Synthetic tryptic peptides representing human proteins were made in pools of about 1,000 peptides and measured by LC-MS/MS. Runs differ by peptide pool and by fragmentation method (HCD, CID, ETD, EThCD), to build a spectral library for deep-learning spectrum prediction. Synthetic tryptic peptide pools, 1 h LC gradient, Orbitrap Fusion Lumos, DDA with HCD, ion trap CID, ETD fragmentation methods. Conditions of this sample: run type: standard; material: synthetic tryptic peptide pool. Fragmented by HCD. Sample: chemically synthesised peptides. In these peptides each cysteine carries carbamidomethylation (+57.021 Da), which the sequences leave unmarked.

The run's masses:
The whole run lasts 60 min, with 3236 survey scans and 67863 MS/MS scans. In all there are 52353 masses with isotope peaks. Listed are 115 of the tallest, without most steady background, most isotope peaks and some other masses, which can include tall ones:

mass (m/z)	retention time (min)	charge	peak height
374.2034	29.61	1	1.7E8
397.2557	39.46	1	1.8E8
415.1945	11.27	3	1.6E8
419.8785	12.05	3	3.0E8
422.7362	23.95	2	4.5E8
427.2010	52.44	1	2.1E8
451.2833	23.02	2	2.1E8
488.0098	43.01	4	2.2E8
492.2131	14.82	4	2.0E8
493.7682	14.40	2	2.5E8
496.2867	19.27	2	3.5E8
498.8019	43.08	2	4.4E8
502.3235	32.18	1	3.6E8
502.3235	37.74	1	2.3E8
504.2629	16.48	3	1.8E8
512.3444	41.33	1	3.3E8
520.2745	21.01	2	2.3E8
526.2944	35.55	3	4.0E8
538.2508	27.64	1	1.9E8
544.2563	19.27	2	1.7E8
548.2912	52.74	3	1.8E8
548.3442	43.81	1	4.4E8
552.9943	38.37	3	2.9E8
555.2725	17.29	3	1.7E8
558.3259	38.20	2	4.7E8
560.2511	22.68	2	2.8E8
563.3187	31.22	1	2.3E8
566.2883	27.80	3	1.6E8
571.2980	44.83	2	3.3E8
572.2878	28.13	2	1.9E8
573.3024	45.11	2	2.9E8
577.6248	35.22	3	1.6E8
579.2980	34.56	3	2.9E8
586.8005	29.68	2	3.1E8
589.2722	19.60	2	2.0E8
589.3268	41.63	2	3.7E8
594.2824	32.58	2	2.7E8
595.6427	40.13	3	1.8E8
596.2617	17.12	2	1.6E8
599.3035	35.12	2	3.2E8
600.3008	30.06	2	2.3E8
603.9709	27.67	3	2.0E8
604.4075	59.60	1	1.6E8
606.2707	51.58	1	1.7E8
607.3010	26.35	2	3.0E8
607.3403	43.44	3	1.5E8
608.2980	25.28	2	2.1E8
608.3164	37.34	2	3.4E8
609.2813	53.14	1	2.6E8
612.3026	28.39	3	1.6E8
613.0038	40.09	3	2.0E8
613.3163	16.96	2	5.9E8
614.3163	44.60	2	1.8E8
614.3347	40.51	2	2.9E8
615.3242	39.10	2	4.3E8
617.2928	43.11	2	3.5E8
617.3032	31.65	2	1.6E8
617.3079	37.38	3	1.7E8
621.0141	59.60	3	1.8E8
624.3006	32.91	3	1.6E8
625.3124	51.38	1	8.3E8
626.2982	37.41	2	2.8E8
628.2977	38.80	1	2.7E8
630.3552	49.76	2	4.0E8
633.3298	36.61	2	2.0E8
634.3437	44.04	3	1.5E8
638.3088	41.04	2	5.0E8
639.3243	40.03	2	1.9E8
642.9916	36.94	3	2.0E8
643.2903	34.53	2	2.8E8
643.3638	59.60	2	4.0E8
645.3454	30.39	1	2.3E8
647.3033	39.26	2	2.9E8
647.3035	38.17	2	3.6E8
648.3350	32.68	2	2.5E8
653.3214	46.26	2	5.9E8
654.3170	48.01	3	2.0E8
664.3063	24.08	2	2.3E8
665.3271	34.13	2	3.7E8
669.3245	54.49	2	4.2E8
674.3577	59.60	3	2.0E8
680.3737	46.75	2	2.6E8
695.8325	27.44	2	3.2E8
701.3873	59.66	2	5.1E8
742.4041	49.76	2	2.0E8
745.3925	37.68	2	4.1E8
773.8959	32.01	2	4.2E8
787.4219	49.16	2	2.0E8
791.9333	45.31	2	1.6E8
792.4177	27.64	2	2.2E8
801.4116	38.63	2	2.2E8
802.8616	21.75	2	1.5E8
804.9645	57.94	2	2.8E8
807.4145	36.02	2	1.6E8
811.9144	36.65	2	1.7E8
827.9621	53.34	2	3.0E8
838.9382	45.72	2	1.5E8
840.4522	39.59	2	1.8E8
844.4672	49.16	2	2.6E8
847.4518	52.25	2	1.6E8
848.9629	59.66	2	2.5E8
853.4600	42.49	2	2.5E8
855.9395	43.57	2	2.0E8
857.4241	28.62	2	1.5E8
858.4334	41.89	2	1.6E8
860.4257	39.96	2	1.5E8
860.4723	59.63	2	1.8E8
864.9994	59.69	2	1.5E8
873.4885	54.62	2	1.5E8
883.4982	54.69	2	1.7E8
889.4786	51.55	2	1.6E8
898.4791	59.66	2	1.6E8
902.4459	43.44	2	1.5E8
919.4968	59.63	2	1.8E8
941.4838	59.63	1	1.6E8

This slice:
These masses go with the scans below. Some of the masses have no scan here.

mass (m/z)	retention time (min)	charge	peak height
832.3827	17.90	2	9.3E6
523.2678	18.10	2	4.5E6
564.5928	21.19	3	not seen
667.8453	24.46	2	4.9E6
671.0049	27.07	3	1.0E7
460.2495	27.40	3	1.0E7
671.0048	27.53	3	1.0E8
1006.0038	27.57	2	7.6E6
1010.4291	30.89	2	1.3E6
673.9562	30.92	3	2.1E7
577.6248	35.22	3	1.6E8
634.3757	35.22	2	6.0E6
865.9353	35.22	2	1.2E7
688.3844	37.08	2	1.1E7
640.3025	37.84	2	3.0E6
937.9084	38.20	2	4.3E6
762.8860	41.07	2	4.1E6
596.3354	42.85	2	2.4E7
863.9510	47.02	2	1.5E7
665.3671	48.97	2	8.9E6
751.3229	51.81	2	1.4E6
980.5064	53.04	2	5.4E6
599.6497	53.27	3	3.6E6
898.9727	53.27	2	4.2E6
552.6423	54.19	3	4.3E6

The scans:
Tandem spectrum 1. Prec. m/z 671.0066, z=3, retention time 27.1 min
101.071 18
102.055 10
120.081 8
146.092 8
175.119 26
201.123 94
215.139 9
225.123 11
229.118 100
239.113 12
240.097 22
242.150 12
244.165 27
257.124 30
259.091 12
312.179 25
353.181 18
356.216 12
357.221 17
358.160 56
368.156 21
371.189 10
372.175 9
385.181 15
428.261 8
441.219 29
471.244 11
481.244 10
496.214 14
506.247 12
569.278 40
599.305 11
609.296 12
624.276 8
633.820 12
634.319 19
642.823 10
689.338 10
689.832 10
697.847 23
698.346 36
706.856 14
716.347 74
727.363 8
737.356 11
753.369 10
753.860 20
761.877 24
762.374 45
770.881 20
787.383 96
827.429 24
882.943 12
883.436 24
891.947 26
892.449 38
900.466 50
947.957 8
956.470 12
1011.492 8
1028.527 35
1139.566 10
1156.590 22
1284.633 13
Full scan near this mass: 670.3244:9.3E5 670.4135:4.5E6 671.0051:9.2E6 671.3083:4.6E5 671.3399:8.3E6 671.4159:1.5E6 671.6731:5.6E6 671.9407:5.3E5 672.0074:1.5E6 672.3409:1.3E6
Peak identities: 175.119 -> y_1, 312.179 -> y_2, 441.219 -> y_3, 569.278 -> y_4, 716.347 -> y_5, 787.383 -> y_6, 900.466 -> y_7, 1028.527 -> y_8, 1156.590 -> y_9, 1284.633 -> y_10, 642.823 -> y_10²⁺, 706.856 -> y_11²⁺, 770.881 -> y_12²⁺, 827.429 -> y_13²⁺, 891.947 -> y_14²⁺, 956.470 -> y_15²⁺, 229.118 -> b_2, 358.160 -> b_3, 471.244 -> b_4, 599.305 -> b_5, 727.363 -> b_6, 883.436 -> y_7-NH3, 1011.492 -> y_8-NH3, 506.247 -> y_8-NH3²⁺, 1139.566 -> y_9-NH3, 633.820 -> y_10-H2O²⁺, 634.319 -> y_10-NH3²⁺, 697.847 -> y_11-H2O²⁺, 761.877 -> y_12-H2O²⁺, 762.374 -> y_12-NH3²⁺, 882.943 -> y_14-H2O²⁺, 947.957 -> y_15-NH3²⁺, 201.123 -> a_2, 242.150 -> int LQ, 257.124 -> int QQ, 259.091 -> int EE, 353.181 -> int ELQ-H2O, 371.189 -> int ELQ, 372.175 -> int EEL, 385.181 -> int QQQ, 101.071 -> immonium Q, 102.055 -> immonium E, 120.081 -> immonium F, 698.346 -> y_11-H2O²⁺ M+1, 892.449 -> y_14²⁺ M+1
Suggested sequence: VEELQQQQQLAFQEHR - 0.99

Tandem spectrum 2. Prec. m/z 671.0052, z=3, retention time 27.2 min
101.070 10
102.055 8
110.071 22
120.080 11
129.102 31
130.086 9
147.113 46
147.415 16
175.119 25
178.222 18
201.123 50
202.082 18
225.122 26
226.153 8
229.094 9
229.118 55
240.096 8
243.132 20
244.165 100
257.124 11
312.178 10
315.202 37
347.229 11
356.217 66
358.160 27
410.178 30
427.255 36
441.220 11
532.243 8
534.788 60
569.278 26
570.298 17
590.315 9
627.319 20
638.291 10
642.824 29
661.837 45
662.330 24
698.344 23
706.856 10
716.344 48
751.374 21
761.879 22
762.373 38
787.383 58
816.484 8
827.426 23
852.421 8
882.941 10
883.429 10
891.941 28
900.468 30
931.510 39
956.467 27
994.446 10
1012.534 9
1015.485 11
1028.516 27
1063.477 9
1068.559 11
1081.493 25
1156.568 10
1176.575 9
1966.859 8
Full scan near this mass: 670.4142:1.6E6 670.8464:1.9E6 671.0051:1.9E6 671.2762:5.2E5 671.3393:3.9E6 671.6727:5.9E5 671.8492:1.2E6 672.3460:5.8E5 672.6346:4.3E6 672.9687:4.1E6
The same precursor as scan 1 and at about the same time. Shared peaks include that scan's y_6, y_7, y_8, y_10²⁺, y_11²⁺, y_13²⁺, y_14²⁺ and y_15²⁺.
Peak identities: 175.119 -> y_1, 312.178 -> y_2, 441.220 -> y_3, 569.278 -> y_4, 716.344 -> y_5, 787.383 -> y_6, 900.468 -> y_7, 1028.516 -> y_8, 642.824 -> y_10²⁺, 706.856 -> y_11²⁺, 827.426 -> y_13²⁺, 891.941 -> y_14²⁺, 956.467 -> y_15²⁺, 229.118 -> b_2, 358.160 -> b_3, 761.879 -> y_12-H2O²⁺, 762.373 -> y_12-NH3²⁺, 882.941 -> y_14-H2O²⁺, 201.123 -> a_2, 225.122 -> int EL-H2O, 243.132 -> int EL, 257.124 -> int QQ, 101.070 -> immonium Q, 102.055 -> immonium E, 110.071 -> immonium H, 120.080 -> immonium F, 883.429 -> y_14-H2O²⁺ M+1
Suggested sequence: VEELQQQQQLAFQEHR - 0.99

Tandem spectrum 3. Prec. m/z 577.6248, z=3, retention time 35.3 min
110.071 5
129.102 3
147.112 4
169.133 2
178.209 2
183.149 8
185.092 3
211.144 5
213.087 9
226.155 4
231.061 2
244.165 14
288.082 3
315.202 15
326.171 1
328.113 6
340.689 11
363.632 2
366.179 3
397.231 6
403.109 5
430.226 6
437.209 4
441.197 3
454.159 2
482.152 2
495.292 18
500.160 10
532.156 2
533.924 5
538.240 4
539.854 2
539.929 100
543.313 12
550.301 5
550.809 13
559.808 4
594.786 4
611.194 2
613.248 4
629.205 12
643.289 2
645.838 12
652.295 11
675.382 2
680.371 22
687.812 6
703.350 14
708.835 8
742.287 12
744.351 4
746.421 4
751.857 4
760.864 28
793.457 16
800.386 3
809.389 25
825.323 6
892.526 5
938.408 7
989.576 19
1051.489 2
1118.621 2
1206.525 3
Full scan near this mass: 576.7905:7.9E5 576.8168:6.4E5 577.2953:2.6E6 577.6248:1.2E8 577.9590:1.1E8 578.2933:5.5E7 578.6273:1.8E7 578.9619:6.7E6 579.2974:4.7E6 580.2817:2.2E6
Peak identities: 147.112 -> y_1, 244.165 -> y_2, 315.202 -> y_3, 430.226 -> y_4, 543.313 -> y_5, 680.371 -> y_6, 340.689 -> y_6²⁺, 793.457 -> y_7, 397.231 -> y_7²⁺, 892.526 -> y_8, 989.576 -> y_9, 495.292 -> y_9²⁺, 1118.621 -> y_10, 559.808 -> y_10²⁺, 645.838 -> y_12²⁺, 703.350 -> y_13²⁺, 760.864 -> y_14²⁺, 809.389 -> y_15²⁺, 539.929 -> y_15³⁺, 211.144 -> b_2, 326.171 -> b_3, 441.197 -> b_4, 613.248 -> b_6, 742.287 -> b_7, 938.408 -> b_9, 1051.489 -> b_10, 708.835 -> b_13²⁺, 744.351 -> b_14²⁺, 129.102 -> y_1-H2O, 226.155 -> y_2-H2O, 550.809 -> y_10-H2O²⁺, 751.857 -> y_14-H2O²⁺, 800.386 -> y_15-H2O²⁺, 183.149 -> a_2, 185.092 -> int PD-CO, 213.087 -> int PD, 231.061 -> int DD, 288.082 -> int DDG, 328.113 -> int PDD, 366.179 -> int HLD, 403.109 -> int DDGD, 437.209 -> int HLDA, 500.160 -> int PDDGD, 629.205 -> int PDDGDE, 675.382 -> int PVLHLD, 110.071 -> immonium H
Suggested sequence: LPDDGDEPVLHLDAPK - 0.99

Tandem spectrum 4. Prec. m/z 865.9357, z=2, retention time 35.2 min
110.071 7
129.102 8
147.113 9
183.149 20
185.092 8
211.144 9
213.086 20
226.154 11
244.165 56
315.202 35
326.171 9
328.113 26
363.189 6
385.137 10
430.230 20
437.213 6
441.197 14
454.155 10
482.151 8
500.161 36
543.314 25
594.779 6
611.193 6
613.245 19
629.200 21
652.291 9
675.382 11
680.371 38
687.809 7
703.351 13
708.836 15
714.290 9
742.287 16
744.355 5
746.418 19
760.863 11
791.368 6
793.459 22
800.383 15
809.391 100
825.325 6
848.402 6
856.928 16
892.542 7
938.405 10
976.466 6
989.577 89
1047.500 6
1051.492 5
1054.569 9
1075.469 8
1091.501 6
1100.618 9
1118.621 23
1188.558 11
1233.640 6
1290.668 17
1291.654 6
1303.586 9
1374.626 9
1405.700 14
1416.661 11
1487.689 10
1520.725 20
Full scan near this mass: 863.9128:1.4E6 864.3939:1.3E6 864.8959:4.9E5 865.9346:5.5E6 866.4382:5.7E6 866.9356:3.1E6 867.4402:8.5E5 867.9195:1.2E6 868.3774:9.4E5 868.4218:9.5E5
Same neutral mass as scan 3, in a different charge state and at about the same time. The peaks in common include that scan's y_5, y_6, y_7, y_9, y_10, y_13²⁺, y_14²⁺ and y_15²⁺.
Peak identities: 147.113 -> y_1, 244.165 -> y_2, 315.202 -> y_3, 430.230 -> y_4, 543.314 -> y_5, 680.371 -> y_6, 793.459 -> y_7, 989.577 -> y_9, 1118.621 -> y_10, 1233.640 -> y_11, 1290.668 -> y_12, 1405.700 -> y_13, 703.351 -> y_13²⁺, 1520.725 -> y_14, 760.863 -> y_14²⁺, 809.391 -> y_15²⁺, 211.144 -> b_2, 326.171 -> b_3, 441.197 -> b_4, 613.245 -> b_6, 742.287 -> b_7, 938.405 -> b_9, 1051.492 -> b_10, 1188.558 -> b_11, 594.779 -> b_11²⁺, 1416.661 -> b_13, 708.836 -> b_13²⁺, 1487.689 -> b_14, 744.355 -> b_14²⁺, 129.102 -> y_1-H2O, 226.154 -> y_2-H2O, 1100.618 -> y_10-H2O, 800.383 -> y_15-H2O²⁺, 183.149 -> a_2, 714.290 -> a_7, 856.928 -> p-H2O²⁺, 185.092 -> int PD-CO, 213.086 -> int PD, 328.113 -> int PDD, 385.137 -> int PDDG, 437.213 -> int HLDA, 500.161 -> int PDDGD, 629.200 -> int PDDGDE, 675.382 -> int PVLHLD, 110.071 -> immonium H, 1291.654 -> y_12 M+1
Suggested sequence: LPDDGDEPVLHLDAPK - 0.99

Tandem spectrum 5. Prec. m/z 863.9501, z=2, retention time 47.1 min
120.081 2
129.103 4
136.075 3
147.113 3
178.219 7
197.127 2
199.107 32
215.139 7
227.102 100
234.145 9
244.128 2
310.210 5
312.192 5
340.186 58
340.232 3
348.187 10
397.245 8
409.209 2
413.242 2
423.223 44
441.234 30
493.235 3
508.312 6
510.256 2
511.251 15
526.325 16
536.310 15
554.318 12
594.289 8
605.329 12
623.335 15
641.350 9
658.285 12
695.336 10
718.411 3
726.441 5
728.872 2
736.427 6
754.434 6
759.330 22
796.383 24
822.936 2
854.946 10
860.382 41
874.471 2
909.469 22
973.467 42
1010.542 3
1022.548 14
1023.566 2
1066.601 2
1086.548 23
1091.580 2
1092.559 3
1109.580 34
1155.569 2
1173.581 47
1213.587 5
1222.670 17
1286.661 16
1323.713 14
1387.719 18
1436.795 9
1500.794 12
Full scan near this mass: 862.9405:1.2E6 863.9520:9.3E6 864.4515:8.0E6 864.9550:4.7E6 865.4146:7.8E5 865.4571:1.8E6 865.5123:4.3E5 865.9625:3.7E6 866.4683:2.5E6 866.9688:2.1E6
Peak identities: 147.113 -> y_1, 234.145 -> y_2, 348.187 -> y_3, 511.251 -> y_4, 658.285 -> y_5, 759.330 -> y_6, 860.382 -> y_7, 973.467 -> y_8, 1086.548 -> y_9, 1173.581 -> y_10, 1286.661 -> y_11, 1387.719 -> y_12, 1500.794 -> y_13, 227.102 -> b_2, 340.186 -> b_3, 441.234 -> b_4, 554.318 -> b_5, 641.350 -> b_6, 754.434 -> b_7, 129.103 -> y_1-H2O, 493.235 -> y_4-H2O, 594.289 -> y_5-CH4SO, 695.336 -> y_6-CH4SO, 796.383 -> y_7-CH4SO, 909.469 -> y_8-CH4SO, 1022.548 -> y_9-CH4SO, 1109.580 -> y_10-CH4SO, 1155.569 -> y_10-H2O, 1222.670 -> y_11-CH4SO, 1323.713 -> y_12-CH4SO, 1436.795 -> y_13-CH4SO, 423.223 -> b_4-H2O, 536.310 -> b_5-H2O, 623.335 -> b_6-H2O, 736.427 -> b_7-H2O, 199.107 -> a_2, 312.192 -> a_3, 413.242 -> a_4, 526.325 -> a_5, 726.441 -> a_7, 854.946 -> p-H2O²⁺, 197.127 -> int LT-H2O, 215.139 -> int LT, 136.075 -> immonium Y, 1023.566 -> y_9-CH4SO M+1
Suggested sequence: PELTLSLLTTM[Oxidation]YNSK - 0.99

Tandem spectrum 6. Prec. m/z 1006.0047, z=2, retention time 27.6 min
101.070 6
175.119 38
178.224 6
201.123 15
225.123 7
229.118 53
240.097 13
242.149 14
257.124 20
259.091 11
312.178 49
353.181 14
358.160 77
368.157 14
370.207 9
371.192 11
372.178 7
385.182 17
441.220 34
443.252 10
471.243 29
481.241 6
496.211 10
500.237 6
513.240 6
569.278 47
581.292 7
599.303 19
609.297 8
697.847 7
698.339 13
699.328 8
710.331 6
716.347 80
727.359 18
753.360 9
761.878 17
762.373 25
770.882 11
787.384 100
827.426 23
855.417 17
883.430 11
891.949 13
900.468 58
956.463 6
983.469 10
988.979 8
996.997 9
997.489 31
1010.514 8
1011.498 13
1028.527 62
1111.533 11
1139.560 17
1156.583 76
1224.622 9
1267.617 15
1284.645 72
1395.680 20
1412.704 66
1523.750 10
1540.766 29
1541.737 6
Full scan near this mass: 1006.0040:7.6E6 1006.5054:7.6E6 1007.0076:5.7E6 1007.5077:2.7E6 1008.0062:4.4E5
The same neutral mass as scan 2, at another charge and at about the same time. Recurring here: that scan's y_4, y_5, y_6, y_7, y_8, y_13²⁺, y_14²⁺ and y_15²⁺.
Peak identities: 175.119 -> y_1, 312.178 -> y_2, 441.220 -> y_3, 569.278 -> y_4, 716.347 -> y_5, 787.384 -> y_6, 900.468 -> y_7, 1028.527 -> y_8, 1156.583 -> y_9, 1284.645 -> y_10, 1412.704 -> y_11, 1540.766 -> y_12, 770.882 -> y_12²⁺, 827.426 -> y_13²⁺, 891.949 -> y_14²⁺, 956.463 -> y_15²⁺, 229.118 -> b_2, 358.160 -> b_3, 471.243 -> b_4, 599.303 -> b_5, 727.359 -> b_6, 855.417 -> b_7, 1111.533 -> b_9, 1224.622 -> b_10, 698.339 -> y_5-H2O, 1010.514 -> y_8-H2O, 1011.498 -> y_8-NH3, 1139.560 -> y_9-NH3, 1267.617 -> y_10-NH3, 1395.680 -> y_11-NH3, 697.847 -> y_11-H2O²⁺, 761.878 -> y_12-H2O²⁺, 762.373 -> y_12-NH3²⁺, 581.292 -> b_5-H2O, 710.331 -> b_6-NH3, 201.123 -> a_2, 443.252 -> a_4, 996.997 -> p-H2O²⁺, 997.489 -> p-NH3²⁺, 242.149 -> int LQ, 257.124 -> int QQ, 259.091 -> int EE, 353.181 -> int ELQ-H2O, 370.207 -> int LQQ, 371.192 -> int ELQ, 372.178 -> int EEL, 385.182 -> int QQQ, 500.237 -> int EELQ, 513.240 -> int QQQQ, 101.070 -> immonium Q
Suggested sequence: VEELQQQQQLAFQEHR - 0.99

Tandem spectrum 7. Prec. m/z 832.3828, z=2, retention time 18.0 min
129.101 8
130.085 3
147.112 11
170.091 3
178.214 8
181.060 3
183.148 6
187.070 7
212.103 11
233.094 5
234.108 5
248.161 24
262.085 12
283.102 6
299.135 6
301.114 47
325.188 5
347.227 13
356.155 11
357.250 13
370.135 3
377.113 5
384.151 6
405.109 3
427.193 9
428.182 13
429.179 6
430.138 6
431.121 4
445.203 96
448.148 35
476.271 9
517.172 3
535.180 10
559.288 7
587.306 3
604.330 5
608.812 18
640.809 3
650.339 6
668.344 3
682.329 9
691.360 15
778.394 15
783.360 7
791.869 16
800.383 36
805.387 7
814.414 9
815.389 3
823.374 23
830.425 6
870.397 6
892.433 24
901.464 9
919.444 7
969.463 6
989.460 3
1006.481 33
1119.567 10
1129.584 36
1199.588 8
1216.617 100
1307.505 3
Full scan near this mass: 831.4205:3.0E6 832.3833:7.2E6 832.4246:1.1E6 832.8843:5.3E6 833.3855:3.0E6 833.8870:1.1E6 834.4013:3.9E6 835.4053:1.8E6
Peak identities: 147.112 -> y_1, 248.161 -> y_2, 347.227 -> y_3, 476.271 -> y_4, 604.330 -> y_5, 691.360 -> y_6, 778.394 -> y_7, 892.433 -> y_8, 1006.481 -> y_9, 1119.567 -> y_10, 1216.617 -> y_11, 608.812 -> y_11²⁺, 448.148 -> b_4, 129.101 -> y_1-H2O, 130.085 -> y_1-NH3, 587.306 -> y_5-NH3, 989.460 -> y_9-NH3, 1199.588 -> y_11-NH3, 430.138 -> b_4-H2O, 431.121 -> b_4-NH3, 823.374 -> p-H2O²⁺, 325.188 -> int PLN
Suggested sequence: DSNMPLNNSSQEVTK - 0.99

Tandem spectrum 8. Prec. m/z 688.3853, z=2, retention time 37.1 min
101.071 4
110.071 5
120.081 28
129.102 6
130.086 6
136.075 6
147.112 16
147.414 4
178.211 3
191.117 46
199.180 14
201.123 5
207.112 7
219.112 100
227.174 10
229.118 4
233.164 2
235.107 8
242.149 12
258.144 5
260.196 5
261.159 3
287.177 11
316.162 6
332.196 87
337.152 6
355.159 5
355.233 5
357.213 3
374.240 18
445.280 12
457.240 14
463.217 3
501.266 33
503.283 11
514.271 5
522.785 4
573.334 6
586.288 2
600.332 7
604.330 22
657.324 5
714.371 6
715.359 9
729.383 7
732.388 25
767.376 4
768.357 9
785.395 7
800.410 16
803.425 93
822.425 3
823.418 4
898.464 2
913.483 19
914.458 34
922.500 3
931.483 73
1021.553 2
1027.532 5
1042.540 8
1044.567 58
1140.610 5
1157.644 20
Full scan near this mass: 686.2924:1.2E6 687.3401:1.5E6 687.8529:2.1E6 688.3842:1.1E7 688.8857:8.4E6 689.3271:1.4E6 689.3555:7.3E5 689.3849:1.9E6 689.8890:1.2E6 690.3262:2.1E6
Peak identities: 147.112 -> y_1, 260.196 -> y_2, 374.240 -> y_3, 503.283 -> y_4, 604.330 -> y_5, 732.388 -> y_6, 803.425 -> y_7, 931.483 -> y_8, 1044.567 -> y_9, 522.785 -> y_9²⁺, 1157.644 -> y_10, 219.112 -> b_2, 332.196 -> b_3, 445.280 -> b_4, 573.334 -> b_5, 129.102 -> y_1-H2O, 130.086 -> y_1-NH3, 357.213 -> y_3-NH3, 714.371 -> y_6-H2O, 715.359 -> y_6-NH3, 914.458 -> y_8-NH3, 457.240 -> y_8-H2O²⁺, 1027.532 -> y_9-NH3, 514.271 -> y_9-NH3²⁺, 191.117 -> a_2, 199.180 -> int LL-CO, 227.174 -> int LL, 233.164 -> int FL-CO, 242.149 -> int LQ, 261.159 -> int FL, 355.233 -> int LLQ, 101.071 -> immonium Q, 120.081 -> immonium F
Suggested sequence: AFLLQAQTENIK - 0.99

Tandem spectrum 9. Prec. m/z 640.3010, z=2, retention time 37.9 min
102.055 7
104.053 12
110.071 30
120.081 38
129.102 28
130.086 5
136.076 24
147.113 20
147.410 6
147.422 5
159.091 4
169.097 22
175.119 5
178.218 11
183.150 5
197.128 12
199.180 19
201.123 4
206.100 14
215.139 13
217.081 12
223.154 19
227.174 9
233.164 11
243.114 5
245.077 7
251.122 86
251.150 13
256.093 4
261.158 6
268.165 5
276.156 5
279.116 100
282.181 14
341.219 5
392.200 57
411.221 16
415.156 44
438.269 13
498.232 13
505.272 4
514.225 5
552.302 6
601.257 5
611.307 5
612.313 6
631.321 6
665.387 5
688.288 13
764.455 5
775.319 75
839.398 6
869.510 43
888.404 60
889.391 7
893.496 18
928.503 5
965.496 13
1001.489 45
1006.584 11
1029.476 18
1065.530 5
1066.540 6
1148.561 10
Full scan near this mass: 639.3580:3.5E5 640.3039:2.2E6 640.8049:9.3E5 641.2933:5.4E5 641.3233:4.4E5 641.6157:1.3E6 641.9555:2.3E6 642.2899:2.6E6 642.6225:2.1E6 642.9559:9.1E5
Peak identities: 415.156 -> y_4, 514.225 -> y_5, 601.257 -> y_6, 688.288 -> y_7, 775.319 -> y_8, 888.404 -> y_9, 1001.489 -> y_10, 1148.561 -> y_11, 279.116 -> b_2, 392.200 -> b_3, 251.122 -> a_2, 199.180 -> int LI-CO, 201.123 -> int IS, 227.174 -> int LI, 233.164 -> int FL-CO, 261.158 -> int FL, 104.053 -> immonium M, 110.071 -> immonium H, 120.081 -> immonium F
Suggested sequence: MFLISSSVHGSD - 0.99

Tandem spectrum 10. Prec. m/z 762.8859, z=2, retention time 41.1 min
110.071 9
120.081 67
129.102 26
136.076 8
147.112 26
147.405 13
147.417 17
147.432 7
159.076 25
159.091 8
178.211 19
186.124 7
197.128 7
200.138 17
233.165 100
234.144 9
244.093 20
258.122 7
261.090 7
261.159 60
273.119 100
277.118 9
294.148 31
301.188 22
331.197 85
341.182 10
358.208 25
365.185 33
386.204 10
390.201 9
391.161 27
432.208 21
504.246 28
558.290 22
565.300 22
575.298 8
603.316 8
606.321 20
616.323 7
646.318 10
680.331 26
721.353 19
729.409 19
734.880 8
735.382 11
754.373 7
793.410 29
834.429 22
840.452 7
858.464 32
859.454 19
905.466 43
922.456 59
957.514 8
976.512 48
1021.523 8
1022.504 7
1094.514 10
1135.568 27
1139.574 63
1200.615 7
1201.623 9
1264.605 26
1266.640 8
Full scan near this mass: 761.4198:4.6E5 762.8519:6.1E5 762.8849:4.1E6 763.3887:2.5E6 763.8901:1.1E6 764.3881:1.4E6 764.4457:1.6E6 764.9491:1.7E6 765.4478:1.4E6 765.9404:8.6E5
Peak identities: 147.112 -> y_1, 294.148 -> y_2, 365.185 -> y_3, 565.300 -> y_5, 680.331 -> y_6, 793.410 -> y_7, 922.456 -> y_8, 1021.523 -> y_9, 1135.568 -> y_10, 1264.605 -> y_11, 261.159 -> b_2, 390.201 -> b_3, 504.246 -> b_4, 603.316 -> b_5, 129.102 -> y_1-H2O, 277.118 -> y_2-NH3, 301.188 -> y_3-CH4SO, 616.323 -> y_6-CH4SO, 729.409 -> y_7-CH4SO, 858.464 -> y_8-CH4SO, 957.514 -> y_9-CH4SO, 1200.615 -> y_11-CH4SO, 233.165 -> a_2, 754.373 -> p-NH3²⁺, 391.161 -> int FEN, 120.081 -> immonium F, 859.454 -> y_8-CH4SO M+1, 1201.623 -> y_11-CH4SO M+1
Suggested sequence: LFENVELDSIAM[Oxidation]K - 0.99

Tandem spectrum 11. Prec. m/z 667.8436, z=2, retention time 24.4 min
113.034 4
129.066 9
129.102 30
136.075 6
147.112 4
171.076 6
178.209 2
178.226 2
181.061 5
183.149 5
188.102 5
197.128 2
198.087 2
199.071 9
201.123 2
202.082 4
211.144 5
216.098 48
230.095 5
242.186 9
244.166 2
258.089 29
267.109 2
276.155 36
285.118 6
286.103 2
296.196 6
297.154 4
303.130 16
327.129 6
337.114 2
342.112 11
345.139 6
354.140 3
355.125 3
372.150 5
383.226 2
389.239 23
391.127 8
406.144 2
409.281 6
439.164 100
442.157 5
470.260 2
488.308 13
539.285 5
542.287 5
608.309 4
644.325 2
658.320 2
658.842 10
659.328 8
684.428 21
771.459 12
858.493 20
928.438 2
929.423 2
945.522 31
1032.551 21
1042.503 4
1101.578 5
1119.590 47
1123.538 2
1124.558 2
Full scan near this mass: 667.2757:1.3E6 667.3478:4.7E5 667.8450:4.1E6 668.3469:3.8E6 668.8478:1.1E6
Peak identities: 276.155 -> y_2, 389.239 -> y_3, 488.308 -> y_4, 684.428 -> y_6, 771.459 -> y_7, 858.493 -> y_8, 945.522 -> y_9, 1032.551 -> y_10, 1119.590 -> y_11, 216.098 -> b_2, 303.130 -> b_3, 1101.578 -> y_11-H2O, 608.309 -> y_12-H2O²⁺, 198.087 -> b_2-H2O, 199.071 -> b_2-NH3, 285.118 -> b_3-H2O, 286.103 -> b_3-NH3, 372.150 -> b_4-H2O, 928.438 -> b_10-H2O, 929.423 -> b_10-NH3, 1042.503 -> b_11-NH3, 188.102 -> a_2, 658.842 -> p-H2O²⁺, 659.328 -> p-NH3²⁺, 197.128 -> int PV, 202.082 -> int NS, 242.186 -> int LK, 296.196 -> int PVV, 383.226 -> int SPVV, 409.281 -> int PVVL
Suggested sequence: TNSSSSSPVVLKE - 0.99

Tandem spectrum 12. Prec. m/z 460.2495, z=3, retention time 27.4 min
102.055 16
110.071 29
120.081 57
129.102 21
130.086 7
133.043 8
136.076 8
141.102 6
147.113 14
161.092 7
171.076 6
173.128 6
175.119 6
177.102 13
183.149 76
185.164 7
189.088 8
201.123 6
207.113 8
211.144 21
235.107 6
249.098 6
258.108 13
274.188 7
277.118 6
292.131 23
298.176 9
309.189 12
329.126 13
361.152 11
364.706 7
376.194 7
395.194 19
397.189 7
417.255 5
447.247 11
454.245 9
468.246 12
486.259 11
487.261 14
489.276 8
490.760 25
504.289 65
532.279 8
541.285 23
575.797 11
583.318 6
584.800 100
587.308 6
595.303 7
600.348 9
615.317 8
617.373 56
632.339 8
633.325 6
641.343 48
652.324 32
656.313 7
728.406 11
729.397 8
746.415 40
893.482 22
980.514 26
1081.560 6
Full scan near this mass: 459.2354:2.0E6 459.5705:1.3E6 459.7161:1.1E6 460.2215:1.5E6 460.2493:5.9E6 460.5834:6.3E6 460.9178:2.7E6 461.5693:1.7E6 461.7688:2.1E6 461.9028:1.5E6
Peak identities: 147.113 -> y_1, 417.255 -> y_3, 504.289 -> y_4, 617.373 -> y_5, 309.189 -> y_5²⁺, 746.415 -> y_6, 893.482 -> y_7, 447.247 -> y_7²⁺, 980.514 -> y_8, 490.760 -> y_8²⁺, 1081.560 -> y_9, 541.285 -> y_9²⁺, 584.800 -> y_10²⁺, 641.343 -> y_11²⁺, 211.144 -> b_2, 298.176 -> b_3, 486.259 -> b_5, 633.325 -> b_6, 129.102 -> y_1-H2O, 130.086 -> y_1-NH3, 487.261 -> y_4-NH3, 600.348 -> y_5-NH3, 728.406 -> y_6-H2O, 364.706 -> y_6-H2O²⁺, 532.279 -> y_9-H2O²⁺, 575.797 -> y_10-H2O²⁺, 632.339 -> y_11-H2O²⁺, 468.246 -> b_5-H2O, 615.317 -> b_6-H2O, 183.149 -> a_2, 454.245 -> p-H2O³⁺, 161.092 -> int ST-CO, 171.076 -> int ST-H2O, 173.128 -> int LS-CO, 189.088 -> int ST, 201.123 -> int LS, 207.113 -> int SF-CO, 235.107 -> int SF, 277.118 -> int FE, 102.055 -> immonium E, 120.081 -> immonium F, 729.397 -> y_6-H2O M+1
Suggested sequence: PLSTSFEISRNK - 0.99

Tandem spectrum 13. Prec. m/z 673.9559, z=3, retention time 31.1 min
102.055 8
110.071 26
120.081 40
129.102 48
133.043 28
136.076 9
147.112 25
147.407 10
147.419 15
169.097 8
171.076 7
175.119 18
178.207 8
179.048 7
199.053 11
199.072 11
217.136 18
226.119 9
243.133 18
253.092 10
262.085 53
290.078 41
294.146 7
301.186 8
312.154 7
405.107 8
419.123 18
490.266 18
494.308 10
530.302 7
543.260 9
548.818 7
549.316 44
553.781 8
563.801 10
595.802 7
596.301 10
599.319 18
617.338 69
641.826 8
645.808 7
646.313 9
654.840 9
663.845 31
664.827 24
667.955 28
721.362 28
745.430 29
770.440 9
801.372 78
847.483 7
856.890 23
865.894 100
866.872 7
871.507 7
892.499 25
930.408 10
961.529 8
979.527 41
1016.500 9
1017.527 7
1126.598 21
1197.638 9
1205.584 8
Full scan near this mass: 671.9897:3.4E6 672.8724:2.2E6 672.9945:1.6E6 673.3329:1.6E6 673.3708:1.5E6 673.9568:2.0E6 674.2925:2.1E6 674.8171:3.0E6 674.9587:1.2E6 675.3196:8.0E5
Peak identities: 175.119 -> y_1, 530.302 -> y_4, 617.338 -> y_5, 745.430 -> y_6, 892.499 -> y_7, 979.527 -> y_8, 490.266 -> y_8²⁺, 1126.598 -> y_9, 563.801 -> y_9²⁺, 1197.638 -> y_10, 599.319 -> y_10²⁺, 663.845 -> y_11²⁺, 721.362 -> y_12²⁺, 801.372 -> y_13²⁺, 865.894 -> y_14²⁺, 930.408 -> y_15²⁺, 290.078 -> b_2, 419.123 -> b_3, 961.529 -> y_8-H2O, 654.840 -> y_11-H2O²⁺, 856.890 -> y_14-H2O²⁺, 133.043 -> a_1, 262.085 -> a_2, 667.955 -> p-H2O³⁺, 405.107 -> int ECD, 102.055 -> immonium E, 120.081 -> immonium F
Suggested sequence: CEECDEAFSFKSNLQR - 0.99

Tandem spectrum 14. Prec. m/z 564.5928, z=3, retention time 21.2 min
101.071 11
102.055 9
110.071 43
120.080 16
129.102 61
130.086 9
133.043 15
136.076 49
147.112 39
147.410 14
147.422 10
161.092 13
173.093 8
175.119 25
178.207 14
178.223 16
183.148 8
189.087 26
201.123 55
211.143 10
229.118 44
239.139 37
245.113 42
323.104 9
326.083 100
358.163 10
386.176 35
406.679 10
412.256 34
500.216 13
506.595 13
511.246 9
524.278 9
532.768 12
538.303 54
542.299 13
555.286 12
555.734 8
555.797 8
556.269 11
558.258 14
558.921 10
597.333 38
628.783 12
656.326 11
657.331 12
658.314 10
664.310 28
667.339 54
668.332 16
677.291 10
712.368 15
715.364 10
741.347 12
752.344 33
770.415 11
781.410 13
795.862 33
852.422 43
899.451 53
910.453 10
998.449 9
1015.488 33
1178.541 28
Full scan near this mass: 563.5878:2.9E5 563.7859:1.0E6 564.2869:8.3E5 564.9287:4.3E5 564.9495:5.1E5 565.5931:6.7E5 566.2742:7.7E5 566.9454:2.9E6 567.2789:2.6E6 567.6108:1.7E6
Peak identities: 175.119 -> y_1, 538.303 -> y_4, 667.339 -> y_5, 852.422 -> y_7, 1015.488 -> y_8, 1178.541 -> y_9, 658.314 -> y_10²⁺, 752.344 -> y_12²⁺, 795.862 -> y_13²⁺, 189.087 -> b_2, 677.291 -> b_6, 998.449 -> y_8-NH3, 161.092 -> a_2, 558.921 -> p-NH3³⁺, 101.071 -> immonium Q, 102.055 -> immonium E, 110.071 -> immonium H, 136.076 -> immonium Y, 668.332 -> y_5 M+1
Suggested sequence: TSSTHYYGQETYVR - 0.99

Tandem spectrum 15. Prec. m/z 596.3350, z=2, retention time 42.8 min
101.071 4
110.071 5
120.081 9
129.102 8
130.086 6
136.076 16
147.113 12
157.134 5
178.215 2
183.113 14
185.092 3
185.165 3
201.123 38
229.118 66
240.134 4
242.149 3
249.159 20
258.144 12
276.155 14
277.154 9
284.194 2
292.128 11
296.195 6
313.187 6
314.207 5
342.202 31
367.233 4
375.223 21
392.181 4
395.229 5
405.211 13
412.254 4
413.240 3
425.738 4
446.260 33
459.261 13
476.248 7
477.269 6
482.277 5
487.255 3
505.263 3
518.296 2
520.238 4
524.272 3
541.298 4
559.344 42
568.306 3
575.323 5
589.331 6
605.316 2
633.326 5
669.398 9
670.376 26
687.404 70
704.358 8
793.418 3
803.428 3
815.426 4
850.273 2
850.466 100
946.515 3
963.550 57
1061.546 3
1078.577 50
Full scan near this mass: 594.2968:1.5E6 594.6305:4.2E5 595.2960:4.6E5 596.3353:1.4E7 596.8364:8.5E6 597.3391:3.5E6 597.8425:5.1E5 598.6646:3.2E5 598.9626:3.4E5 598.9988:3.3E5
Peak identities: 147.113 -> y_1, 276.155 -> y_2, 375.223 -> y_3, 446.260 -> y_4, 559.344 -> y_5, 687.404 -> y_6, 850.466 -> y_7, 425.738 -> y_7²⁺, 963.550 -> y_8, 482.277 -> y_8²⁺, 1078.577 -> y_9, 229.118 -> b_2, 342.202 -> b_3, 505.263 -> b_4, 633.326 -> b_5, 129.102 -> y_1-H2O, 130.086 -> y_1-NH3, 258.144 -> y_2-H2O, 669.398 -> y_6-H2O, 670.376 -> y_6-NH3, 946.515 -> y_8-NH3, 1061.546 -> y_9-NH3, 487.255 -> b_4-H2O, 201.123 -> a_2, 314.207 -> a_3, 477.269 -> a_4, 242.149 -> int QL, 249.159 -> int LY-CO, 277.154 -> int LY, 284.194 -> int LAV, 292.128 -> int YQ, 313.187 -> int QLA, 392.181 -> int DLY, 405.211 -> int LYQ, 412.254 -> int QLAV, 413.240 -> int LAVE, 476.248 -> int YQLA, 518.296 -> int LYQL, 520.238 -> int DLYQ, 101.071 -> immonium Q, 136.076 -> immonium Y
Suggested sequence: LDLYQLAVEK - 0.99

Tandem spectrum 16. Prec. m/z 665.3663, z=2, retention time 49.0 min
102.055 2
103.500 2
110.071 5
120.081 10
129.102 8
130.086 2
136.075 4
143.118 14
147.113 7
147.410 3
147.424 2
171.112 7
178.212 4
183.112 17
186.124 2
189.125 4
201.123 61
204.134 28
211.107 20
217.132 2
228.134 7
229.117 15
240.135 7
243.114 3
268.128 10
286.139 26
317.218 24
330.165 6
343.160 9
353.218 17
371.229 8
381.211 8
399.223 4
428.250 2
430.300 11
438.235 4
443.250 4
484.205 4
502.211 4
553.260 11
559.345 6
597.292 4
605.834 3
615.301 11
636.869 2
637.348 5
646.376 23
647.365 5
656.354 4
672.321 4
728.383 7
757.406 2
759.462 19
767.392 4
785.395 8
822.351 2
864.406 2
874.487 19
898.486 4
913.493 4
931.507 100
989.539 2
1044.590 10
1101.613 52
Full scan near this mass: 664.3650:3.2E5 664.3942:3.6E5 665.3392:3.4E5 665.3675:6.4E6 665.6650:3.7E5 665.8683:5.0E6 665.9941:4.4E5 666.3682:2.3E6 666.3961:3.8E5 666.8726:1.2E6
Peak identities: 147.113 -> y_1, 204.134 -> y_2, 317.218 -> y_3, 430.300 -> y_4, 559.345 -> y_5, 646.376 -> y_6, 759.462 -> y_7, 874.487 -> y_8, 931.507 -> y_9, 1044.590 -> y_10, 1101.613 -> y_11, 229.117 -> b_2, 286.139 -> b_3, 399.223 -> b_4, 129.102 -> y_1-H2O, 130.086 -> y_1-NH3, 186.124 -> y_2-H2O, 371.229 -> y_7-H2O²⁺, 913.493 -> y_9-H2O, 211.107 -> b_2-H2O, 268.128 -> b_3-H2O, 381.211 -> b_4-H2O, 438.235 -> b_5-H2O, 553.260 -> b_6-H2O, 102.055 -> a_1, 201.123 -> a_2, 656.354 -> p-H2O²⁺, 143.118 -> int GL-CO, 171.112 -> int GL, 228.134 -> int GLG, 330.165 -> int LSE, 343.160 -> int GLGD, 443.250 -> int LSEI
Suggested sequence: EVGLGDLSEIIGK - 0.99

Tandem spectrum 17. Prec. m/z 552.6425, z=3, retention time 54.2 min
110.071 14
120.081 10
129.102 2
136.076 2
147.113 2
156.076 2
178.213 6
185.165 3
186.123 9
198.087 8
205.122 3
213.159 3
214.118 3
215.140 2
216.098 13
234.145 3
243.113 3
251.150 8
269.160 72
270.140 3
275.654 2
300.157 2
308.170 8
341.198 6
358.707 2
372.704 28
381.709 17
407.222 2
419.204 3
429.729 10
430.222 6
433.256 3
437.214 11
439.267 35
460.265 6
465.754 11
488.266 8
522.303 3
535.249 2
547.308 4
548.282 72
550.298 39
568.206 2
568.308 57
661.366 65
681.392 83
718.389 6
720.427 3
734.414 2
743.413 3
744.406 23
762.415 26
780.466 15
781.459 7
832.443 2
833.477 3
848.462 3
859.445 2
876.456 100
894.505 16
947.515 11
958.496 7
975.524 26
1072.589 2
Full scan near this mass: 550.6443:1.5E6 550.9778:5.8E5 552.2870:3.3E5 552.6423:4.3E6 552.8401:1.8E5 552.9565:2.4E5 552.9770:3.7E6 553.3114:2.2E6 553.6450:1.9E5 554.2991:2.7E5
Peak identities: 269.160 -> y_2, 439.267 -> y_4, 568.308 -> y_5, 681.392 -> y_6, 341.198 -> y_6²⁺, 780.466 -> y_7, 894.505 -> y_8, 433.256 -> b_3, 548.282 -> b_4, 661.366 -> b_5, 762.415 -> b_6, 381.709 -> b_6²⁺, 876.456 -> b_7, 975.524 -> b_8, 488.266 -> b_8²⁺, 251.150 -> y_2-H2O, 550.298 -> y_5-H2O, 275.654 -> y_5-H2O²⁺, 744.406 -> b_6-H2O, 372.704 -> b_6-H2O²⁺, 429.729 -> b_7-H2O²⁺, 430.222 -> b_7-NH3²⁺, 958.496 -> b_8-NH3, 734.414 -> a_6, 848.462 -> a_7, 185.165 -> int VL-CO, 186.123 -> int NV-CO, 198.087 -> int TN-H2O, 213.159 -> int VL, 214.118 -> int NV, 215.140 -> int IT, 216.098 -> int TN, 300.157 -> int LEG, 308.170 -> int GIH, 437.214 -> int EGIH, 110.071 -> immonium H, 136.076 -> immonium Y, 781.459 -> y_7 M+1
Suggested sequence: RIYDITNVLEGIHL - 0.99

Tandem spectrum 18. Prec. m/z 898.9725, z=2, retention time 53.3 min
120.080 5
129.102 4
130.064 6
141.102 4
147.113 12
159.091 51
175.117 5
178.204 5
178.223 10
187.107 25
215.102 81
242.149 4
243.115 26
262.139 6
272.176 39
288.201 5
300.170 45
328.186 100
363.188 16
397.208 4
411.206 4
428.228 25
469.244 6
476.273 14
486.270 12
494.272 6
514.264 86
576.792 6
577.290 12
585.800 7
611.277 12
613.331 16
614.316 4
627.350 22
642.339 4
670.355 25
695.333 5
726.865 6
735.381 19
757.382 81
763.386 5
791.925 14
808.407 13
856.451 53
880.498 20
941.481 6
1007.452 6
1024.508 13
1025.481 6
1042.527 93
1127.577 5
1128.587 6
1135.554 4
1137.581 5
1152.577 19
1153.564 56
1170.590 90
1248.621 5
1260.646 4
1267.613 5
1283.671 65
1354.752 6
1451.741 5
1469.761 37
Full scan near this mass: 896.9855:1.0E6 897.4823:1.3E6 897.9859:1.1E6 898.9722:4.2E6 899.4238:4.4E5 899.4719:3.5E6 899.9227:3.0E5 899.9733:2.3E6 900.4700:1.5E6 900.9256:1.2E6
Peak identities: 147.113 -> y_1, 262.139 -> y_2, 363.188 -> y_3, 476.273 -> y_4, 613.331 -> y_5, 670.355 -> y_6, 757.382 -> y_7, 856.451 -> y_8, 1042.527 -> y_9, 1170.590 -> y_10, 585.800 -> y_10²⁺, 1283.671 -> y_11, 642.339 -> y_11²⁺, 1469.761 -> y_12, 735.381 -> y_12²⁺, 791.925 -> y_13²⁺, 215.102 -> b_2, 328.186 -> b_3, 514.264 -> b_4, 627.350 -> b_5, 941.481 -> b_7, 1127.577 -> b_9, 129.102 -> y_1-H2O, 1152.577 -> y_10-H2O, 1153.564 -> y_10-NH3, 576.792 -> y_10-H2O²⁺, 577.290 -> y_10-NH3²⁺, 1451.741 -> y_12-H2O, 726.865 -> y_12-NH3²⁺, 187.107 -> a_2, 486.270 -> a_4, 242.149 -> int IQ, 272.176 -> int IW-CO, 300.170 -> int IW, 428.228 -> int WIQ, 614.316 -> int WIQW, 159.091 -> immonium W, 1128.587 -> b_9 M+1
Suggested sequence: DVIWIQWVSGHLTDK - 0.99

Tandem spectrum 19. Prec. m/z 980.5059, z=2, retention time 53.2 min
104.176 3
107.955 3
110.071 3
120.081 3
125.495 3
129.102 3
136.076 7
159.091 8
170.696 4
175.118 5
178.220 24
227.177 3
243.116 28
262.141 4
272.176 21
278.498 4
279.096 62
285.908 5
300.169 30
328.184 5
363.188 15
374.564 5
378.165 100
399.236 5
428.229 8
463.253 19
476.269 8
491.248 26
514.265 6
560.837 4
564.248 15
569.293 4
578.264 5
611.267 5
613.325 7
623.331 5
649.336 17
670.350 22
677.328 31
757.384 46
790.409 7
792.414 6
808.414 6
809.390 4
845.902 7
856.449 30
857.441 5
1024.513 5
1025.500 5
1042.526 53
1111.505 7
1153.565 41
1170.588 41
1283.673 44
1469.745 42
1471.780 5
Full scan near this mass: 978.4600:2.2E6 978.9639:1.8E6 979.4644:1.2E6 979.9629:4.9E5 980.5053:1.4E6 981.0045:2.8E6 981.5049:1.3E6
Compared with scan 18, this peptide measures about 163.07 Da heavier. Shared peaks include scan 18's y_5, y_6, y_7, y_8, y_9, y_10, y_11 and y_12. Moved by the same mass: that scan's b_2 to 378.165 (b_3 here), b_3 to 491.248 (b_4 here), b_4 to 677.328 (b_5 here), b_5 to 790.409 (b_6 here).
Peak identities: 262.141 -> y_2, 363.188 -> y_3, 476.269 -> y_4, 613.325 -> y_5, 670.350 -> y_6, 757.384 -> y_7, 856.449 -> y_8, 1042.526 -> y_9, 1170.588 -> y_10, 1283.673 -> y_11, 1469.745 -> y_12, 279.096 -> b_2, 378.165 -> b_3, 491.248 -> b_4, 677.328 -> b_5, 790.409 -> b_6, 129.102 -> y_1-H2O, 1024.513 -> y_9-H2O, 1025.500 -> y_9-NH3, 1153.565 -> y_10-NH3, 463.253 -> a_4, 649.336 -> a_5, 272.176 -> int IW-CO, 300.169 -> int IW, 328.184 -> int DVI, 399.236 -> int VIW, 428.229 -> int WIQ, 514.265 -> int DVIW, 110.071 -> immonium H, 136.076 -> immonium Y, 159.091 -> immonium W, 857.441 -> y_8 M+1
Suggested sequence: YDVIWIQWVSGHLTDK - 0.99

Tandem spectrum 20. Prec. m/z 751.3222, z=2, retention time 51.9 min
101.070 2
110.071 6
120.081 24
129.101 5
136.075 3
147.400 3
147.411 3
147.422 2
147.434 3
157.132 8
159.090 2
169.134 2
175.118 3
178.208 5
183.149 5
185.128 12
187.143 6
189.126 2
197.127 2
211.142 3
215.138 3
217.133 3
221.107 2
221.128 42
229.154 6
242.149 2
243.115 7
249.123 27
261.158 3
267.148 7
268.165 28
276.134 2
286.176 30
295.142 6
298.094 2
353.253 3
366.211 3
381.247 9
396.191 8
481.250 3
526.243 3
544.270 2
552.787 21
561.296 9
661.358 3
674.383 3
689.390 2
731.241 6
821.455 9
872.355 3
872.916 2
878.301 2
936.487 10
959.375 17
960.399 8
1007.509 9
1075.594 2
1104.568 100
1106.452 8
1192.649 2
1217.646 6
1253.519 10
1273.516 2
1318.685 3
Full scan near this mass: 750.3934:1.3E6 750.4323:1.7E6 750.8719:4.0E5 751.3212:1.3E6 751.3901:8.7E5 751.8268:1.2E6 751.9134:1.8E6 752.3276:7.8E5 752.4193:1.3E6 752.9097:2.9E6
Peak identities: 229.154 -> y_2, 366.211 -> y_3, 526.243 -> y_4, 872.355 -> y_6, 959.375 -> y_7, 1106.452 -> y_8, 1253.519 -> y_9, 249.123 -> b_2, 396.191 -> b_3, 211.142 -> y_2-H2O, 221.128 -> a_2, 110.071 -> immonium H, 120.081 -> immonium F, 159.090 -> immonium W
Suggested sequence: TFFFSCWCHPL - 0.99

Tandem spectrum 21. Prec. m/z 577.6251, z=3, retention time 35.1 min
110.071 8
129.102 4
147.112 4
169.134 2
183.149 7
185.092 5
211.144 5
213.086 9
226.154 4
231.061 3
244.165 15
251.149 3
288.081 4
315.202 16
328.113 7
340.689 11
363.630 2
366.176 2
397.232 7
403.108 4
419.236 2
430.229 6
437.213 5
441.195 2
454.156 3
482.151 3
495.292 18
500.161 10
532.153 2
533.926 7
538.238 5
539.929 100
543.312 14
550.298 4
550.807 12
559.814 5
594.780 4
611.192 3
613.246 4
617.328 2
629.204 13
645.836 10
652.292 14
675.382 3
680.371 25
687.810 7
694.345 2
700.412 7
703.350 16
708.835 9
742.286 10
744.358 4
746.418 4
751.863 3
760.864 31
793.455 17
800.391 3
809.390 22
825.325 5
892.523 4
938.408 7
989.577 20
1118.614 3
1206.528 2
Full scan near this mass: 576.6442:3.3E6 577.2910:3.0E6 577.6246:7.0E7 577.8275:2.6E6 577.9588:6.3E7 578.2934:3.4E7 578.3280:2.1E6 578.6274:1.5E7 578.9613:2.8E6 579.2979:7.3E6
Same precursor as scan 3 and at about the same time. Shared peaks include scan 3's y_9²⁺, y_10, y_10²⁺, y_12²⁺, y_13²⁺, y_14²⁺, y_15²⁺ and y_15³⁺.
Peak identities: 147.112 -> y_1, 244.165 -> y_2, 315.202 -> y_3, 430.229 -> y_4, 543.312 -> y_5, 680.371 -> y_6, 340.689 -> y_6²⁺, 793.455 -> y_7, 397.232 -> y_7²⁺, 892.523 -> y_8, 989.577 -> y_9, 495.292 -> y_9²⁺, 1118.614 -> y_10, 559.814 -> y_10²⁺, 617.328 -> y_11²⁺, 645.836 -> y_12²⁺, 703.350 -> y_13²⁺, 760.864 -> y_14²⁺, 809.390 -> y_15²⁺, 539.929 -> y_15³⁺, 211.144 -> b_2, 441.195 -> b_4, 613.246 -> b_6, 742.286 -> b_7, 938.408 -> b_9, 594.780 -> b_11²⁺, 708.835 -> b_13²⁺, 744.358 -> b_14²⁺, 129.102 -> y_1-H2O, 226.154 -> y_2-H2O, 550.807 -> y_10-H2O²⁺, 694.345 -> y_13-H2O²⁺, 751.863 -> y_14-H2O²⁺, 800.391 -> y_15-H2O²⁺, 183.149 -> a_2, 185.092 -> int PD-CO, 213.086 -> int PD, 231.061 -> int DD, 251.149 -> int LH, 288.081 -> int DDG, 328.113 -> int PDD, 366.176 -> int HLD, 403.108 -> int DDGD, 437.213 -> int HLDA, 500.161 -> int PDDGD, 629.204 -> int PDDGDE, 675.382 -> int PVLHLD, 110.071 -> immonium H
Suggested sequence: LPDDGDEPVLHLDAPK - 0.99

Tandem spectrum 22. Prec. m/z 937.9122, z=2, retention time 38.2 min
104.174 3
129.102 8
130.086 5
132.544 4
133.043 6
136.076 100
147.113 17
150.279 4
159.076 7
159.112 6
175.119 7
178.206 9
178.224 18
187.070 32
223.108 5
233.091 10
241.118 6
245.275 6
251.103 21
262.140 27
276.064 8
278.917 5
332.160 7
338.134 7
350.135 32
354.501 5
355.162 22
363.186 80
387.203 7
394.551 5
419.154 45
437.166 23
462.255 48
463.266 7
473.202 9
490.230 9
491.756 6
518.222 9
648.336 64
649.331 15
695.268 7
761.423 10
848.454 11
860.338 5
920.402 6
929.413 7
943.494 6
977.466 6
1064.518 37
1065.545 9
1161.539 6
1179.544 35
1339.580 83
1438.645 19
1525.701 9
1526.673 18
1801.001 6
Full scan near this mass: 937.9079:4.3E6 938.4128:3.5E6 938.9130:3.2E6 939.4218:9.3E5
Peak identities: 147.113 -> y_1, 262.140 -> y_2, 363.186 -> y_3, 462.255 -> y_4, 648.336 -> y_5, 761.423 -> y_6, 848.454 -> y_7, 1064.518 -> y_9, 1179.544 -> y_10, 1339.580 -> y_11, 1438.645 -> y_12, 1525.701 -> y_13, 187.070 -> b_2, 350.135 -> b_3, 437.166 -> b_4, 129.102 -> y_1-H2O, 130.086 -> y_1-NH3, 1161.539 -> y_10-H2O, 419.154 -> b_4-H2O, 518.222 -> b_5-H2O, 159.076 -> a_2, 223.108 -> int YS-CO, 233.091 -> int YS-H2O, 251.103 -> int YS, 276.064 -> int CD, 387.203 -> int SLW, 133.043 -> immonium C(cam), 136.076 -> immonium Y, 463.266 -> y_4 M+1, 649.331 -> y_5 M+1
Suggested sequence: GEYSVCDSESLWVTDK - 0.99

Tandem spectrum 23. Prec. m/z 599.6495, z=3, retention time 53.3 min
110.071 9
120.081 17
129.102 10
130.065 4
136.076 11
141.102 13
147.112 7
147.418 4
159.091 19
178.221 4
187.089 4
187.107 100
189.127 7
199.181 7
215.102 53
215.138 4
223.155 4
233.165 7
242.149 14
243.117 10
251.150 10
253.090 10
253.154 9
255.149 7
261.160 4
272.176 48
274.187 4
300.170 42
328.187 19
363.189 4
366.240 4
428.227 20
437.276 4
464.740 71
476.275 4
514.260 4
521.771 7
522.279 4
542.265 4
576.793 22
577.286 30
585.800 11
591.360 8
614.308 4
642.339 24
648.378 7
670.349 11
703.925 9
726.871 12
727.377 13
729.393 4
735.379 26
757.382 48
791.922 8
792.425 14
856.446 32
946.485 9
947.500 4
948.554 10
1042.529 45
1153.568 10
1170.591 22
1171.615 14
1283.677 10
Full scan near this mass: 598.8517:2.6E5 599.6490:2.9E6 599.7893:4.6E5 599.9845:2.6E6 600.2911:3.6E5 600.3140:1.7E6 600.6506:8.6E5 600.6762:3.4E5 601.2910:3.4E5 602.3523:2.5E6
The same neutral mass as scan 18, at another charge and at about the same time. Shared peaks include that scan's y_8, y_9, y_10, y_10²⁺, y_11, y_11²⁺, y_12²⁺ and y_13²⁺.
Peak identities: 147.112 -> y_1, 363.189 -> y_3, 476.275 -> y_4, 670.349 -> y_6, 757.382 -> y_7, 856.446 -> y_8, 1042.529 -> y_9, 521.771 -> y_9²⁺, 1170.591 -> y_10, 585.800 -> y_10²⁺, 1283.677 -> y_11, 642.339 -> y_11²⁺, 735.379 -> y_12²⁺, 791.922 -> y_13²⁺, 215.102 -> b_2, 328.187 -> b_3, 514.260 -> b_4, 129.102 -> y_1-H2O, 1153.568 -> y_10-NH3, 576.793 -> y_10-H2O²⁺, 577.286 -> y_10-NH3²⁺, 726.871 -> y_12-NH3²⁺, 187.107 -> a_2, 215.138 -> int LT, 223.155 -> int HL-CO, 242.149 -> int IQ, 251.150 -> int HL, 272.176 -> int IW-CO, 300.170 -> int IW, 428.227 -> int WIQ, 614.308 -> int WIQW, 110.071 -> immonium H, 159.091 -> immonium W, 522.279 -> y_9²⁺ M+1, 727.377 -> y_12-NH3²⁺ M+1, 792.425 -> y_13²⁺ M+1
Suggested sequence: DVIWIQWVSGHLTDK - 0.99

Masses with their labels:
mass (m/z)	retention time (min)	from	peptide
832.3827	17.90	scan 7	DSNMPLNNSSQEVTK
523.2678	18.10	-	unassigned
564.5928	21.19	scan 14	TSSTHYYGQETYVR
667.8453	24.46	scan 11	TNSSSSSPVVLKE
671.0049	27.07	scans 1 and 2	VEELQQQQQLAFQEHR
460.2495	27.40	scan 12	PLSTSFEISRNK
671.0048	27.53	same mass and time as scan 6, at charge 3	VEELQQQQQLAFQEHR
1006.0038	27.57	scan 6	VEELQQQQQLAFQEHR
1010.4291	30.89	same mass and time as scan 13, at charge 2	CEECDEAFSFKSNLQR
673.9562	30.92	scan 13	CEECDEAFSFKSNLQR
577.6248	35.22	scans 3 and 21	LPDDGDEPVLHLDAPK
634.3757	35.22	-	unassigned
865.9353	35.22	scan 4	LPDDGDEPVLHLDAPK
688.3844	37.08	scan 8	AFLLQAQTENIK
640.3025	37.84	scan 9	MFLISSSVHGSD
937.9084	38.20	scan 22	GEYSVCDSESLWVTDK
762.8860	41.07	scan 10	LFENVELDSIAM[Oxidation]K
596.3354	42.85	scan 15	LDLYQLAVEK
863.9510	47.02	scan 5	PELTLSLLTTM[Oxidation]YNSK
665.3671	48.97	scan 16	EVGLGDLSEIIGK
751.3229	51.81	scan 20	TFFFSCWCHPL
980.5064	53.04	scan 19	YDVIWIQWVSGHLTDK
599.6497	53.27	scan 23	DVIWIQWVSGHLTDK
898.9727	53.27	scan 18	DVIWIQWVSGHLTDK
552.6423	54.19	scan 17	RIYDITNVLEGIHL